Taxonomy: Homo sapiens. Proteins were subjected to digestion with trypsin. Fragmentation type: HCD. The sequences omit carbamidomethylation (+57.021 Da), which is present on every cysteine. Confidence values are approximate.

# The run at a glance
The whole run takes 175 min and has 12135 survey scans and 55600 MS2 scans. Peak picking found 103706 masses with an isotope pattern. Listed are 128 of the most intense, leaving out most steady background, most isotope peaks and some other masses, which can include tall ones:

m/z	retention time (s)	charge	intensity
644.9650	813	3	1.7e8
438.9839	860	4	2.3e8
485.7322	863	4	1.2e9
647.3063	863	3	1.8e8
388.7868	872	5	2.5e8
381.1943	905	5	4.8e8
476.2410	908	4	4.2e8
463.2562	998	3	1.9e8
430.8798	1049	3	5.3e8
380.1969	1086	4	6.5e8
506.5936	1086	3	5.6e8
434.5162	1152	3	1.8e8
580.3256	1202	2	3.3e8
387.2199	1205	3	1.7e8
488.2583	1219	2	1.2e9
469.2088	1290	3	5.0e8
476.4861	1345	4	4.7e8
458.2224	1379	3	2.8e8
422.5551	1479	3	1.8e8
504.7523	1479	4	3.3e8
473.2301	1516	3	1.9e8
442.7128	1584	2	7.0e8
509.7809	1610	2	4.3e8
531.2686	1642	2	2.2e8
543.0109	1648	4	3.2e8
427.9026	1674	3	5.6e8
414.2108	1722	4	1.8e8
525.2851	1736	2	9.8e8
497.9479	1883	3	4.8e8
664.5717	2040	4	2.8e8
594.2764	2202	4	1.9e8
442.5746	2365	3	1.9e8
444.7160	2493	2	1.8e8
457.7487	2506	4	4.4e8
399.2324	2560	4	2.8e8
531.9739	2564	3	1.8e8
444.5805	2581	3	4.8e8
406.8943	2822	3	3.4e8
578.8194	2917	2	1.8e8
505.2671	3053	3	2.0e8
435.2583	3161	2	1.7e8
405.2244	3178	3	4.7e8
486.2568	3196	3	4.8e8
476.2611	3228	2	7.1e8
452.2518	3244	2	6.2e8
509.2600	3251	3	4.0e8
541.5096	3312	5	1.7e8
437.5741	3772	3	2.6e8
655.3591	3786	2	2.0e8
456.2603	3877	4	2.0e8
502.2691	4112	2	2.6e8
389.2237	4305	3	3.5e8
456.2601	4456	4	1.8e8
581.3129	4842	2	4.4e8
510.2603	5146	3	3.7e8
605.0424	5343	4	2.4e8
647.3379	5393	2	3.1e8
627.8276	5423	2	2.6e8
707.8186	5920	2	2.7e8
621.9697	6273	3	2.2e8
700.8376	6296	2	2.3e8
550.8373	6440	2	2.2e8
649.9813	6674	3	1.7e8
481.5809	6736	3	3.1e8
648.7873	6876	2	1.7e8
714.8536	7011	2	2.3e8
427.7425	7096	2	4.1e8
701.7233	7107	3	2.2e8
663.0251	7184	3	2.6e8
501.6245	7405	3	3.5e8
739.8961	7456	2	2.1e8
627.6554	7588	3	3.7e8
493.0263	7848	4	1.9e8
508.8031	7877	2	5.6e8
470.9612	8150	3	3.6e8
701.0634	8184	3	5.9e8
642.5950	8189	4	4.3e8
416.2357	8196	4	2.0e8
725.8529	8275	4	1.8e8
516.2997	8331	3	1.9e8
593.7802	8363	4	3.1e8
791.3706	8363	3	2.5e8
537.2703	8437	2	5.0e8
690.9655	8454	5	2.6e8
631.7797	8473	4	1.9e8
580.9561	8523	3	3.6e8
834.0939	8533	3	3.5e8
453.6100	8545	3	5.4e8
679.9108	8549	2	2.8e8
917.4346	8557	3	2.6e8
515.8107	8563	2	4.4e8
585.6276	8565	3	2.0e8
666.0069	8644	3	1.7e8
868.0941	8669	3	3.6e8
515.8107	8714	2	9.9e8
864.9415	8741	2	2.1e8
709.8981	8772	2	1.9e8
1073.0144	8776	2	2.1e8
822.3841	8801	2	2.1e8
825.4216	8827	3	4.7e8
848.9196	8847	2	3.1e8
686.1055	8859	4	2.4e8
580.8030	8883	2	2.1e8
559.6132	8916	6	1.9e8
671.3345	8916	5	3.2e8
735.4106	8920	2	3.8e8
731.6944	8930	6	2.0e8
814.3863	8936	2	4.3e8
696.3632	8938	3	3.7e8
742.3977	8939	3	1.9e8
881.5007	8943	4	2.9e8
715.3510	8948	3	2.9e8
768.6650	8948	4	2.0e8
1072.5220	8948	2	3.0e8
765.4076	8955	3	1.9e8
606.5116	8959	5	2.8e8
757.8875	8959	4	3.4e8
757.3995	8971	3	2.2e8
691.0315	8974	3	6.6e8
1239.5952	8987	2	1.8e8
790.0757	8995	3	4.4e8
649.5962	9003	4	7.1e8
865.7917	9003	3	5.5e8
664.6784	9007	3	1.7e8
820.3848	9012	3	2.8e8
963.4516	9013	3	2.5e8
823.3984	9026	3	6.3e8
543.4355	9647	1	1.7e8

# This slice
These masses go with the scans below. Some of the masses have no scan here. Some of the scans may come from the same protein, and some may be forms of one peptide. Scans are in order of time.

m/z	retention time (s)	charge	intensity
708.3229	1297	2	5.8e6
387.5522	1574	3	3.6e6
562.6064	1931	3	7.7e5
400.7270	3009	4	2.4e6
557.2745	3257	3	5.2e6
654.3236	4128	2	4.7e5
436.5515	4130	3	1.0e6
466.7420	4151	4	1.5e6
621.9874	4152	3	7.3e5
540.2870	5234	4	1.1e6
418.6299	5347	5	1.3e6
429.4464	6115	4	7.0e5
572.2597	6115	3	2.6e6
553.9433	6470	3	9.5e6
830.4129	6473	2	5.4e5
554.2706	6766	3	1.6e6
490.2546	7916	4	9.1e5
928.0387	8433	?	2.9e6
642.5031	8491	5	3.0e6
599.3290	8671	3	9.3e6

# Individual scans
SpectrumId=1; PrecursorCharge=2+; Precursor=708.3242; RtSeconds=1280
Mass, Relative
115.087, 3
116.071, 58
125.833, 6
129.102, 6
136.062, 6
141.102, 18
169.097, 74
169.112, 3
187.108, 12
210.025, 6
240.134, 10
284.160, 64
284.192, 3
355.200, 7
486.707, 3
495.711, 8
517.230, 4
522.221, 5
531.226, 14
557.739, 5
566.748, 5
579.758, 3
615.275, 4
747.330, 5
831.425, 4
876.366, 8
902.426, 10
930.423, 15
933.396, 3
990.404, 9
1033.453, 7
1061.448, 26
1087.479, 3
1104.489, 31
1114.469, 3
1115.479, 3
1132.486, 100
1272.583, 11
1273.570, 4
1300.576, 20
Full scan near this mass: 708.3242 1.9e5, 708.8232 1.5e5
Putative IDs:
1. SDTRSAEEGGAAPAP, confident, 99%
Source protein: Protein unc-13 homolog A (UNC13A, Q9UPW8)
Annotated peaks: 116.071 is y1 +P, 187.108 is y2 +A, 284.160 is y3 +P, 355.200 is y4 +A, 747.330 is b7, 876.366 is b8 +E, 933.396 is b9 +G, 990.404 is b10 +G, 495.711 is b10++, 1061.448 is b11 +A, 531.226 is b11++, 1132.486 is b12 +A, 566.748 is b12++, 615.275 is b13++ +P, 1300.576 is b14 +A, 169.097 is y2-H2O, 486.707 is b10-H2O++, 522.221 is b11-H2O++, 1114.469 is b12-H2O, 557.739 is b12-H2O++, 1033.453 is a11, 1104.489 is a12, 1272.583 is a14, 240.134 is internal-AAP, 1115.479 is b12-H2O M+1

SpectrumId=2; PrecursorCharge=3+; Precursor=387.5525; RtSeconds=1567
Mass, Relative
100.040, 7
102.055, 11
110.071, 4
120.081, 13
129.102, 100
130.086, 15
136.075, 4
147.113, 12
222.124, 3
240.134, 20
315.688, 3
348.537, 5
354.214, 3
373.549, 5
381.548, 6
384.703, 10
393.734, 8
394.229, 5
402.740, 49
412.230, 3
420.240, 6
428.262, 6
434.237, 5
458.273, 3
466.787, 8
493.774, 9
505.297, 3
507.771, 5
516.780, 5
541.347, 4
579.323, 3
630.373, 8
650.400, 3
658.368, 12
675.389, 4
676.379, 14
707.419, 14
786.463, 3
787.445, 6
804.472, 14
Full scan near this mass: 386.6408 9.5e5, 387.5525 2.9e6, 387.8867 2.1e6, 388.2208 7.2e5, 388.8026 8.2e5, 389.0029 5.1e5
Putative IDs:
1. [Acetyl]-GEKPGTRVFK, confident, 99%
Source protein: Beta-arrestin-2 (ARRB2, P32121)
Annotated peaks: 147.113 is y1 +K, 650.400 is y5, 707.419 is y6 +G, 354.214 is y6++, 804.472 is y7 +P, 402.740 is y7++, 466.787 is y8++ +K, 100.040 is b1 +[Acetyl]-G, 384.703 is b7++, 434.237 is b8++ +V, 507.771 is b9++ +F, 129.102 is y1-H2O, 130.086 is y1-NH3, 786.463 is y7-H2O, 787.445 is y7-NH3, 393.734 is y7-H2O++, 394.229 is y7-NH3++, 458.273 is y8-NH3++, 381.548 is parent-H2O+++, 412.230 is internal-PGTR, 658.368 is internal-PGTRVF, 102.055 is imm(E), 120.081 is imm(F)

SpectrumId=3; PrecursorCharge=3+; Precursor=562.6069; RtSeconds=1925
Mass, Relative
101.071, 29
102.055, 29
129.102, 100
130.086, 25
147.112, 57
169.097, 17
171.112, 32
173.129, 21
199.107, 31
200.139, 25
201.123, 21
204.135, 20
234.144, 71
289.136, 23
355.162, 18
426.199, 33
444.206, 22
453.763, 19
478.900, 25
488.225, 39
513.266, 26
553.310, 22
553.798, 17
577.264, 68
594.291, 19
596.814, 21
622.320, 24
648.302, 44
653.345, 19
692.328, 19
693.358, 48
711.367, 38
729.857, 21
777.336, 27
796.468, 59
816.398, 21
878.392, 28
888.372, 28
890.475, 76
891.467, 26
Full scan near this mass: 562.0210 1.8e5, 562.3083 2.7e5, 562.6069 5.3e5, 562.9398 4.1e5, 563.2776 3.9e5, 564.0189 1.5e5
Putative IDs:
1. EDKAPVAPTEAPDM[Oxidation]AK, probable, 90%
Source protein: Protein unc-13 homolog A (UNC13A, Q9UPW8)
Annotated peaks: 147.112 is y1 +K, 577.264 is y5, 289.136 is y5++, 648.302 is y6 +A, 777.336 is y7 +E, 878.392 is y8 +T, 488.225 is y9++ +P, 444.206 is b4, 711.367 is b7 +PVA, 129.102 is y1-H2O, 130.086 is y1-NH3, 200.139 is y2-H2O, 201.123 is y2-NH3, 513.266 is y5-CH4SO, 355.162 is b3-H2O, 426.199 is b4-H2O, 622.320 is b6-H2O, 693.358 is b7-H2O, 102.055 is a1, 169.097 is internal-AP, 171.112 is internal-VA, 199.107 is internal-PT

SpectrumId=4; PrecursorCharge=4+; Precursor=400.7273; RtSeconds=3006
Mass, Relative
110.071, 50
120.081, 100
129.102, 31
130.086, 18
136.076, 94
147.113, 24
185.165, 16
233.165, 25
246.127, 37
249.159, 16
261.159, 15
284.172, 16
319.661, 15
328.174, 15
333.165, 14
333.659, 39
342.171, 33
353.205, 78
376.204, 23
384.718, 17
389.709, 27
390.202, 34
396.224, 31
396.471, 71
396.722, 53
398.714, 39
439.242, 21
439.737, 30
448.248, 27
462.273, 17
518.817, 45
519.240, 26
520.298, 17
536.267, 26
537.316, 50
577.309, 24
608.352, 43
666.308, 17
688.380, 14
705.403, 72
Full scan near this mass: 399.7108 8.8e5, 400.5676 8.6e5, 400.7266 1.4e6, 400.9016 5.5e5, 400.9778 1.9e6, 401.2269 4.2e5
Putative IDs:
1. QNRHFIVPASRFK, confident, 99%
Source protein: Centromere protein V (CENPV, Q7Z7K6)
Annotated peaks: 147.113 is y1 +K, 537.316 is y4 +SRF, 608.352 is y5 +A, 705.403 is y6 +P, 353.205 is y6++, 536.267 is b4, 342.171 is b5++ +F, 398.714 is b6++ +I, 448.248 is b7++ +V, 129.102 is y1-H2O, 130.086 is y1-NH3, 688.380 is y6-NH3, 519.240 is b4-NH3, 666.308 is b5-NH3, 333.165 is b5-H2O++, 333.659 is b5-NH3++, 389.709 is b6-H2O++, 390.202 is b6-NH3++, 439.242 is b7-H2O++, 439.737 is b7-NH3++, 396.224 is parent-H2O++++, 396.471 is parent-NH3++++, 233.165 is internal-FI-CO, 261.159 is internal-FI, 110.071 is imm(H), 120.081 is imm(F), 396.722 is parent-NH3++++ M+1

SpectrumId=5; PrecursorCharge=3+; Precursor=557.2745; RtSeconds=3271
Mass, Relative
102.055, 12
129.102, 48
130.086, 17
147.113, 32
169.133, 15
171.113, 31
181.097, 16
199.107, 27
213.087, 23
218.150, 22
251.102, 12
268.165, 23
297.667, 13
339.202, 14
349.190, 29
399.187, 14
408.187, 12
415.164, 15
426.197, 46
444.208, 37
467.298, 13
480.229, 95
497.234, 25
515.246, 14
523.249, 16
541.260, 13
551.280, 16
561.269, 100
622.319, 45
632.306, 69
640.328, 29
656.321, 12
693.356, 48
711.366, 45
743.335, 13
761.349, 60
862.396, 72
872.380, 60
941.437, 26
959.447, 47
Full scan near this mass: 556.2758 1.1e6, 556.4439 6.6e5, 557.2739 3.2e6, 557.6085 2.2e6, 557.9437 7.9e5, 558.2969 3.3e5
Compared with scan 3, the neutral mass is about 16.00 Da lighter. The peaks in common include scan 3's b4, b7 and y1. Shifted by that mass, divided by the ion's charge: scan 3's y5 to 561.269, y6 to 632.306, y7 to 761.349, y8 to 862.396, y9++ to 480.229.
Putative IDs:
1. EDKAPVAPTEAPDMAK, confident, 99%
Source protein: Protein unc-13 homolog A (UNC13A, Q9UPW8)
Annotated peaks: 147.113 is y1 +K, 218.150 is y2 +A, 349.190 is y3 +M, 561.269 is y5 +PD, 632.306 is y6 +A, 761.349 is y7 +E, 862.396 is y8 +T, 959.447 is y9 +P, 480.229 is y9++, 444.208 is b4, 541.260 is b5 +P, 640.328 is b6 +V, 711.366 is b7 +A, 129.102 is y1-H2O, 130.086 is y1-NH3, 743.335 is y7-H2O, 941.437 is y9-H2O, 426.197 is b4-H2O, 523.249 is b5-H2O, 622.319 is b6-H2O, 693.356 is b7-H2O, 102.055 is a1, 171.113 is internal-VA, 181.097 is internal-PT-H2O, 199.107 is internal-PT, 213.087 is internal-PD, 268.165 is internal-APV, 339.202 is internal-APVA, 399.187 is internal-APTE, 415.164 is internal-APDM

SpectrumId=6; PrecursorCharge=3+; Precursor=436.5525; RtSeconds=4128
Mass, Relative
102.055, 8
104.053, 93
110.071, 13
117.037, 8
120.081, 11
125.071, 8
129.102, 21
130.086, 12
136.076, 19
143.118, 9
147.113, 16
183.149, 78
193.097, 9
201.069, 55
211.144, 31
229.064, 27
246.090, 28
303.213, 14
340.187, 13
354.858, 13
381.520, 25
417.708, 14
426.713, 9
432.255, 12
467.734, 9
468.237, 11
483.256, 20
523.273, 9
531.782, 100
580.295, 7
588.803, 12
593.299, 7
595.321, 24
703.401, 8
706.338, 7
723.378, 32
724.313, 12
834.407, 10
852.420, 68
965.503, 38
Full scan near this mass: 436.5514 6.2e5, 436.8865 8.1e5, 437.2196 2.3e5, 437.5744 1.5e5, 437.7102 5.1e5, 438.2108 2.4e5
Putative IDs:
1. MNPLEQYERK, confident, 99%
Source protein: Amyloid beta precursor like protein 1 (APLP1, P51693)
Annotated peaks: 147.113 is y1 +K, 303.213 is y2 +R, 432.255 is y3 +E, 595.321 is y4 +Y, 723.378 is y5 +Q, 852.420 is y6 +E, 426.713 is y6++, 965.503 is y7 +L, 483.256 is y7++, 531.782 is y8++ +P, 354.858 is y8+++, 588.803 is y9++ +N, 246.090 is b2 +MN, 129.102 is y1-H2O, 130.086 is y1-NH3, 834.407 is y6-H2O, 417.708 is y6-H2O++, 523.273 is y8-NH3++, 580.295 is y9-NH3++, 229.064 is b2-NH3, 183.149 is internal-PL-CO, 211.144 is internal-PL, 340.187 is internal-PLE, 102.055 is imm(E), 104.053 is imm(M), 136.076 is imm(Y)

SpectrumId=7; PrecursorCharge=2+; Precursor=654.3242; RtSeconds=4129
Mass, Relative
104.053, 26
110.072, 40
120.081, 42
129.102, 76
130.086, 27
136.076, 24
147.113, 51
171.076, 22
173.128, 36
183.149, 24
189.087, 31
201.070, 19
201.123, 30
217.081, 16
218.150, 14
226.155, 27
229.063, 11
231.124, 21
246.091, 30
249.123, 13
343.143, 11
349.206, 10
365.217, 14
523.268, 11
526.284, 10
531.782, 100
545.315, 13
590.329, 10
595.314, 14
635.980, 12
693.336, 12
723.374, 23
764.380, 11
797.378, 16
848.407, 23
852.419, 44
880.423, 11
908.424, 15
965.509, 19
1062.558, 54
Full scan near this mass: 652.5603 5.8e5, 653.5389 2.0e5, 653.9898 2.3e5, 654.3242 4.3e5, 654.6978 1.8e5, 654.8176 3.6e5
Same neutral mass as scan 6, in a different charge state and at about the same time. The peaks in common include scan 6's b2, y1, y4, y5, y6, y7 and y8++.
Putative IDs:
1. MNPLEQYERK, confident, 99%
Source protein: Amyloid beta precursor like protein 1 (APLP1, P51693)
Annotated peaks: 147.113 is y1 +K, 595.314 is y4 +YER, 723.374 is y5 +Q, 852.419 is y6 +E, 965.509 is y7 +L, 1062.558 is y8 +P, 531.782 is y8++, 246.091 is b2 +MN, 343.143 is b3 +P, 129.102 is y1-H2O, 130.086 is y1-NH3, 523.268 is y8-NH3++, 229.063 is b2-NH3, 104.053 is imm(M), 136.076 is imm(Y)

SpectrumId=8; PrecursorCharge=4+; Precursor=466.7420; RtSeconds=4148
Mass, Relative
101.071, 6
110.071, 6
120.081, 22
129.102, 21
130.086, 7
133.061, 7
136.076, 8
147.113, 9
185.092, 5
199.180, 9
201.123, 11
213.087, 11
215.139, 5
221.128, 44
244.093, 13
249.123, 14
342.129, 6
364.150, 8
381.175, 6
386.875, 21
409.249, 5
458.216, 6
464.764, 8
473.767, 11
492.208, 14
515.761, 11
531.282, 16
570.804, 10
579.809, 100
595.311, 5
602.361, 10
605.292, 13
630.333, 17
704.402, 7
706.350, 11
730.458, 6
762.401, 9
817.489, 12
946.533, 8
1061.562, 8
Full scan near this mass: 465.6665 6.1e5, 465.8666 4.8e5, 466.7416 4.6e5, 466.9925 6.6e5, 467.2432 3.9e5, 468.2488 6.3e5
Putative IDs:
1. TFDQLTPDESKERLGK, confident, 99%
Source protein: Reticulocalbin-1 (RCN1, Q15293)
Annotated peaks: 147.113 is y1 +K, 602.361 is y5, 730.458 is y6 +K, 817.489 is y7 +S, 409.249 is y7++, 946.533 is y8 +E, 473.767 is y8++, 1061.562 is y9 +D, 531.282 is y9++, 579.809 is y10++ +P, 386.875 is y10+++, 630.333 is y11++ +T, 249.123 is b2 +TF, 364.150 is b3 +D, 492.208 is b4 +Q, 605.292 is b5 +L, 129.102 is y1-H2O, 130.086 is y1-NH3, 464.764 is y8-H2O++, 570.804 is y10-H2O++, 221.128 is a2, 185.092 is internal-PD-CO, 213.087 is internal-PD, 215.139 is internal-LT, 244.093 is internal-DQ, 342.129 is internal-PDE, 101.071 is imm(Q), 120.081 is imm(F)

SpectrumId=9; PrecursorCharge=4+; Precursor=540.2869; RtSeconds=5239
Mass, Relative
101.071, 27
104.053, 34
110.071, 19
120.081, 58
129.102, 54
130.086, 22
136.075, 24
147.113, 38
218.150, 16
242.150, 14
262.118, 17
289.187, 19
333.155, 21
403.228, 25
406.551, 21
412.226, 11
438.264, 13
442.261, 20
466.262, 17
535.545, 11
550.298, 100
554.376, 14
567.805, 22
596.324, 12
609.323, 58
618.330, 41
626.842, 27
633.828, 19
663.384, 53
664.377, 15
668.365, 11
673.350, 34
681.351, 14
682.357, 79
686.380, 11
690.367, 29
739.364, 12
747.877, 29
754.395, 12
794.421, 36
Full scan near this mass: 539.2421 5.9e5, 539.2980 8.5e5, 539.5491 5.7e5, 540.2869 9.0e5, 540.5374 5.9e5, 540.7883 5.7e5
Putative IDs:
1. GRVKLPSHSDGTQMIFNAAK at M+1, confident, 99%
Source protein: Protein unc-13 homolog A (UNC13A, Q9UPW8)
Annotated peaks: 147.113 is y1 +K, 218.150 is y2 +A, 289.187 is y3 +A, 403.228 is y4 +N, 550.298 is y5 +F, 663.384 is y6 +I, 794.421 is y7 +M, 554.376 is b5, 438.264 is b8++ +PSH, 567.805 is b11++ +SDG, 618.330 is b12++ +T, 682.357 is b13++ +Q, 747.877 is b14++ +M, 129.102 is y1-H2O, 130.086 is y1-NH3, 609.323 is b12-H2O++, 673.350 is b13-H2O++, 739.364 is b14-NH3++, 262.118 is internal-FN, 333.155 is internal-FNA, 101.071 is imm(Q), 104.053 is imm(M), 110.071 is imm(H), 120.081 is imm(F)

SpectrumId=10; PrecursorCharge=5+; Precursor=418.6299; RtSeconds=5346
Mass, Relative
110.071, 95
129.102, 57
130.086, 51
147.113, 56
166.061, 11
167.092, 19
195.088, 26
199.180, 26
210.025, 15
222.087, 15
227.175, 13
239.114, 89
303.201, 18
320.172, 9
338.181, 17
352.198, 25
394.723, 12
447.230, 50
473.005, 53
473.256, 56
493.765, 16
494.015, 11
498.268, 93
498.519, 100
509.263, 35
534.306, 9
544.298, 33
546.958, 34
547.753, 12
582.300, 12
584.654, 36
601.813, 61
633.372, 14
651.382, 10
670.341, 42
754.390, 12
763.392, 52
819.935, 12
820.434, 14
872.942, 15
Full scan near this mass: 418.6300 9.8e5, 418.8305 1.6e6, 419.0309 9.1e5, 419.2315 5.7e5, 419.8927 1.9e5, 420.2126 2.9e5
Putative IDs:
1. VTHILSVHDSARPMLEGVK, confident, 99%
Source protein: Dual specificity protein phosphatase 22 (DUSP22, Q9NRW4)
Annotated peaks: 147.113 is y1 +K, 303.201 is y3 +GV, 544.298 is y10++, 601.813 is y11++ +D, 670.341 is y12++ +H, 447.230 is y12+++, 763.392 is y14++ +SV, 509.263 is y14+++, 819.935 is y15++ +L, 546.958 is y15+++, 584.654 is y16+++ +I, 338.181 is b3 +VTH, 651.382 is b6 +ILS, 129.102 is y1-H2O, 130.086 is y1-NH3, 754.390 is y14-H2O++, 320.172 is b3-H2O, 633.372 is b6-H2O, 820.434 is b15-H2O++, 199.180 is internal-IL-CO, 227.175 is internal-IL, 239.114 is internal-TH, 352.198 is internal-THI, 110.071 is imm(H)

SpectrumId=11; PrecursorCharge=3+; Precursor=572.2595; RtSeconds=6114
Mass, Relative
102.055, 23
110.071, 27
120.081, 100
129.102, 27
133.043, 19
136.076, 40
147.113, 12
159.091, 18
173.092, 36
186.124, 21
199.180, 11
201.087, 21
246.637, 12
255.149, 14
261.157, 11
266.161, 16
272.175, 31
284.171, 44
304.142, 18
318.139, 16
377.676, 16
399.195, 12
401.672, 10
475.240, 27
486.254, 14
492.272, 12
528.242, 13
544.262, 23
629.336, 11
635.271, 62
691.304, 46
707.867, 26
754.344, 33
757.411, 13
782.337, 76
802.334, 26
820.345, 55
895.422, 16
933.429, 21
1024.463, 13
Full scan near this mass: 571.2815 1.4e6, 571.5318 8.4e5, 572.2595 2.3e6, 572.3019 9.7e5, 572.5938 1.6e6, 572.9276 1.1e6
Putative IDs:
1. NRGFCFLEYEDHK, confident, 99%
Source protein: Heterogeneous nuclear ribonucleoprotein R (HNRNPR, O43390) (or a close relative)
Annotated peaks: 147.113 is y1 +K, 284.171 is y2 +H, 399.195 is y3 +D, 528.242 is y4 +E, 691.304 is y5 +Y, 820.345 is y6 +E, 933.429 is y7 +L, 475.240 is b4, 635.271 is b5 +C, 318.139 is b5++, 782.337 is b6 +F, 895.422 is b7 +L, 1024.463 is b8 +E, 129.102 is y1-H2O, 266.161 is y2-H2O, 802.334 is y6-H2O, 401.672 is y6-H2O++, 754.344 is a6, 102.055 is imm(E), 110.071 is imm(H), 120.081 is imm(F), 133.043 is imm(C(cam)), 136.076 is imm(Y)

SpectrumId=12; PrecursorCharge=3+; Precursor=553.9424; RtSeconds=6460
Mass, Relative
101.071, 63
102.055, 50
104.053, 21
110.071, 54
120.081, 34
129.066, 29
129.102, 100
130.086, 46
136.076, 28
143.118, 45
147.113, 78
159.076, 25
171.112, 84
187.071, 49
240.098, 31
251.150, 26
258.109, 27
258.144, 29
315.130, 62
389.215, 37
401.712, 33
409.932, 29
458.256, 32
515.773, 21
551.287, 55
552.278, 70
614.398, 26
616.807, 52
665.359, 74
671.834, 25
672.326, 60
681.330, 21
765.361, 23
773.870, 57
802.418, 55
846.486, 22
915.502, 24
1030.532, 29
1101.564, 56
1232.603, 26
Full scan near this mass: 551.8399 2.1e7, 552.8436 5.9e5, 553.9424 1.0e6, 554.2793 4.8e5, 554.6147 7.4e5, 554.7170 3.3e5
Putative IDs:
1. LGEQMADLHLYNQK, confident, 99%
Source protein: Fructosamine-3-kinase (FN3K, Q9H479)
Annotated peaks: 147.113 is y1 +K, 389.215 is y3 +NQ, 552.278 is y4 +Y, 665.359 is y5 +L, 802.418 is y6 +H, 401.712 is y6++, 915.502 is y7 +L, 458.256 is y7++, 1030.532 is y8 +D, 515.773 is y8++, 1101.564 is y9 +A, 551.287 is y9++, 1232.603 is y10 +M, 616.807 is y10++, 773.870 is y13++ +GEQ, 171.112 is b2 +LG, 129.102 is y1-H2O, 130.086 is y1-NH3, 258.144 is y2-NH3, 671.834 is y11-H2O++, 672.326 is y11-NH3++, 765.361 is y13-NH3++, 143.118 is a2, 159.076 is internal-GE-CO, 187.071 is internal-GE, 240.098 is internal-EQ-H2O, 251.150 is internal-LH, 258.109 is internal-EQ, 315.130 is internal-GEQ, 101.071 is imm(Q), 102.055 is imm(E), 104.053 is imm(M), 110.071 is imm(H), 136.076 is imm(Y)

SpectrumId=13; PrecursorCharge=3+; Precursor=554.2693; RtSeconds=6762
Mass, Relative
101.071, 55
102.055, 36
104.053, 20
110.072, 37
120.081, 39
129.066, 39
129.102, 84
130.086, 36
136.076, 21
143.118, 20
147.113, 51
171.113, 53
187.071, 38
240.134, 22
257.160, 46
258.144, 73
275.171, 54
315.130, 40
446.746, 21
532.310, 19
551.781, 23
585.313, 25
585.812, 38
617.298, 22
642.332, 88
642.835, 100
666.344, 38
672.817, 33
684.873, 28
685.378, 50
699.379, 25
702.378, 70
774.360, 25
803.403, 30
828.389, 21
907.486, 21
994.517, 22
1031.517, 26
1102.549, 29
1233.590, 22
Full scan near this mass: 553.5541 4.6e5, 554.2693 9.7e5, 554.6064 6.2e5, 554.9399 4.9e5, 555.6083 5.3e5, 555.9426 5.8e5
Against scan 12, this peptide measures about 0.98 Da heavier. Recurring here: that scan's b2 and y1. Moved by the same mass, divided by the ion's charge: that scan's y5 to 666.344, y6 to 803.403, y8 to 1031.517, y9 to 1102.549, y9++ to 551.781.
Putative IDs:
1. LGEQMADLHLYN[Deamidated]QK, confident, 98%
Source protein: Fructosamine-3-kinase (FN3K, Q9H479)
Annotated peaks: 147.113 is y1 +K, 275.171 is y2 +Q, 666.344 is y5 +LYN[Deamidated], 803.403 is y6 +H, 1031.517 is y8 +DL, 1102.549 is y9 +A, 551.781 is y9++, 1233.590 is y10 +M, 617.298 is y10++, 774.360 is y13++ +GEQ, 171.113 is b2 +LG, 129.102 is y1-H2O, 130.086 is y1-NH3, 257.160 is y2-H2O, 258.144 is y2-NH3, 672.817 is y11-NH3++, 143.118 is a2, 315.130 is internal-GEQ, 101.071 is imm(Q), 102.055 is imm(E), 104.053 is imm(M), 110.072 is imm(H), 136.076 is imm(Y)

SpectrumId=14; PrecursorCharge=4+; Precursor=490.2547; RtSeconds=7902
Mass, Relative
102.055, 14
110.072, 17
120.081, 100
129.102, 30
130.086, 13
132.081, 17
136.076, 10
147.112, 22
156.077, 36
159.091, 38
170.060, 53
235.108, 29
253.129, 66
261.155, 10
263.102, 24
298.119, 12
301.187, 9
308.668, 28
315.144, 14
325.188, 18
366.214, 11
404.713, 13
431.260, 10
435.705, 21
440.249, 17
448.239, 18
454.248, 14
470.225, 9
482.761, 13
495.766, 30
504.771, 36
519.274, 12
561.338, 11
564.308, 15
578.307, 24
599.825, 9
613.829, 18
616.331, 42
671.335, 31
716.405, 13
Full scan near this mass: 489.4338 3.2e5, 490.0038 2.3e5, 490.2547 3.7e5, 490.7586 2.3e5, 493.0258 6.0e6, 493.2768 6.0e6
Putative IDs:
1. RSRGFGFVTFADPASVDK at M+1, probable, 90%
Annotated peaks: 147.112 is y1 +K, 448.239 is y4 +SVD, 519.274 is y5 +A, 616.331 is y6 +P, 308.668 is y6++, 404.713 is b7++, 454.248 is b8++ +V, 504.771 is b9++ +T, 578.307 is b10++ +F, 613.829 is b11++ +A, 671.335 is b12++ +D, 129.102 is y1-H2O, 130.086 is y1-NH3, 495.766 is b9-H2O++, 470.225 is internal-PASVD, 120.081 is imm(F)

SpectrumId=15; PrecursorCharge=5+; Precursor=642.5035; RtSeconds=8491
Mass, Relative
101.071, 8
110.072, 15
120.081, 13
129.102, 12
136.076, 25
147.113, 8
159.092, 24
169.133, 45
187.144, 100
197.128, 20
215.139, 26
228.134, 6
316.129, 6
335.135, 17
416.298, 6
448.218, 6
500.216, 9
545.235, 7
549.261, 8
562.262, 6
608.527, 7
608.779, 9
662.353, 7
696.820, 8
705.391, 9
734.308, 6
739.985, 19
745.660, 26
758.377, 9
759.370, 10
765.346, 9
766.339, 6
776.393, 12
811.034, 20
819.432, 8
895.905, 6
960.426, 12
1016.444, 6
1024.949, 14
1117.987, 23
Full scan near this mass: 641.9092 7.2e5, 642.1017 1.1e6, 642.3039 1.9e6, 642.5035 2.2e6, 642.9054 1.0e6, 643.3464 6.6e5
Putative IDs:
1. TIYGNLNPVWEENFHFECHNSSDRIK at M+2, confident, 99%
Source protein: Protein unc-13 homolog A (UNC13A, Q9UPW8)
Annotated peaks: 147.113 is y1 +K, 416.298 is y3 +RI, 705.391 is y6 +SSD, 819.432 is y7 +N, 696.820 is y11++, 765.346 is y12++ +H, 895.905 is y14++ +NF, 960.426 is y15++ +E, 1024.949 is y16++ +E, 1117.987 is y17++ +W, 745.660 is y17+++, 811.034 is y19+++ +PV, 215.139 is b2 +TI, 549.261 is b5 +YGN, 662.353 is b6 +L, 776.393 is b7 +N, 129.102 is y1-H2O, 197.128 is b2-H2O, 758.377 is b7-H2O, 759.370 is b7-NH3, 187.144 is a2, 228.134 is internal-NL, 316.129 is internal-WE, 335.135 is internal-YGN, 448.218 is internal-IYGN, 110.072 is imm(H), 120.081 is imm(F), 136.076 is imm(Y), 159.092 is imm(W)

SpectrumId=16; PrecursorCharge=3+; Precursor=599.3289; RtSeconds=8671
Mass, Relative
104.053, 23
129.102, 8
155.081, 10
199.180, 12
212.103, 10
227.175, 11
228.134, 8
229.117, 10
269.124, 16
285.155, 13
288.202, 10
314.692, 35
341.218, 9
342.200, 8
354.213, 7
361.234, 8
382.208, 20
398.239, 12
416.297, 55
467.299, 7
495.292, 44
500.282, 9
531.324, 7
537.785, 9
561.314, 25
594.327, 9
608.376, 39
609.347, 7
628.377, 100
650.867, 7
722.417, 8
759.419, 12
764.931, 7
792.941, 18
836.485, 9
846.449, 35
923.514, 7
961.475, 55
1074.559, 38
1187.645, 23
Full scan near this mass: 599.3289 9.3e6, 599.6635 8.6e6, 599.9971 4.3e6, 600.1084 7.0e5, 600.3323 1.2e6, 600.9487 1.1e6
Putative IDs:
1. GGPGGGLIIIDSMPDIRK, confident, 99%
Source protein: Protein unc-13 homolog A (UNC13A, Q9UPW8)
Annotated peaks: 416.297 is y3 +IRK, 531.324 is y4 +D, 628.377 is y5 +P, 314.692 is y5++, 759.419 is y6 +M, 846.449 is y7 +S, 961.475 is y8 +D, 1074.559 is y9 +I, 537.785 is y9++, 1187.645 is y10 +I, 594.327 is y10++, 650.867 is y11++ +I, 792.941 is y15++, 561.314 is y16+++ +P, 212.103 is b3 +GGP, 269.124 is b4 +G, 722.417 is b9, 129.102 is y1-H2O, 155.081 is internal-GP, 199.180 is internal-LI-CO, 227.175 is internal-LI, 228.134 is internal-GGL, 229.117 is internal-ID, 285.155 is internal-GGGL, 341.218 is internal-GGLI, 342.200 is internal-IID, 382.208 is internal-PGGGL, 495.292 is internal-PGGGLI, 104.053 is imm(M)

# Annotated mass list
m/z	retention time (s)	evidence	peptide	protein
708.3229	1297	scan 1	SDTRSAEEGGAAPAP	UNC13A
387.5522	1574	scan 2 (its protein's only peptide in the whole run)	[Acetyl]-GEKPGTRVFK	ARRB2 (rests on one peptide)
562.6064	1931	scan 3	EDKAPVAPTEAPDM[Oxidation]AK	UNC13A
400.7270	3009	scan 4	QNRHFIVPASRFK	CENPV
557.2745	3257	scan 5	EDKAPVAPTEAPDMAK	UNC13A
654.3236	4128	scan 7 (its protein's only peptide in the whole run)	MNPLEQYERK	APLP1 (rests on one peptide)
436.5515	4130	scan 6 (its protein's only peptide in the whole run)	MNPLEQYERK	APLP1 (rests on one peptide)
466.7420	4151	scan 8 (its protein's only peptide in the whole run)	TFDQLTPDESKERLGK	RCN1 (rests on one peptide)
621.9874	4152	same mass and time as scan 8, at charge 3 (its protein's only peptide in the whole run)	TFDQLTPDESKERLGK	RCN1 (rests on one peptide)
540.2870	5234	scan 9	GRVKLPSHSDGTQMIFNAAK at M+1	UNC13A
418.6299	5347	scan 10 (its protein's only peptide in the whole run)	VTHILSVHDSARPMLEGVK	DUSP22 (rests on one peptide)
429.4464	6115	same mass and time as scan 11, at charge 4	NRGFCFLEYEDHK	HNRNPR (or a close relative)
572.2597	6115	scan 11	NRGFCFLEYEDHK	HNRNPR (or a close relative)
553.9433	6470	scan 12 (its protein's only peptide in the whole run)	LGEQMADLHLYNQK	FN3K (rests on one peptide)
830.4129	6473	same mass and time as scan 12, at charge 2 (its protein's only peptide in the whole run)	LGEQMADLHLYNQK	FN3K (rests on one peptide)
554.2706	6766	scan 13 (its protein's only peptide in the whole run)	LGEQMADLHLYN[Deamidated]QK	FN3K (rests on one peptide)
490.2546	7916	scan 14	RSRGFGFVTFADPASVDK at M+1	-
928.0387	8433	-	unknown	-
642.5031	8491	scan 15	TIYGNLNPVWEENFHFECHNSSDRIK at M+2	UNC13A
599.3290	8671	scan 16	GGPGGGLIIIDSMPDIRK	UNC13A

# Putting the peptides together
- Scans 1, 3, 5, 9, 15 and 16: 5 peptides of Protein unc-13 homolog A (UNC13A, Q9UPW8). These scans cover residues 385-400, 479-496, 714-739, 1415-1434 and 1689-1703 of its 1703 residues.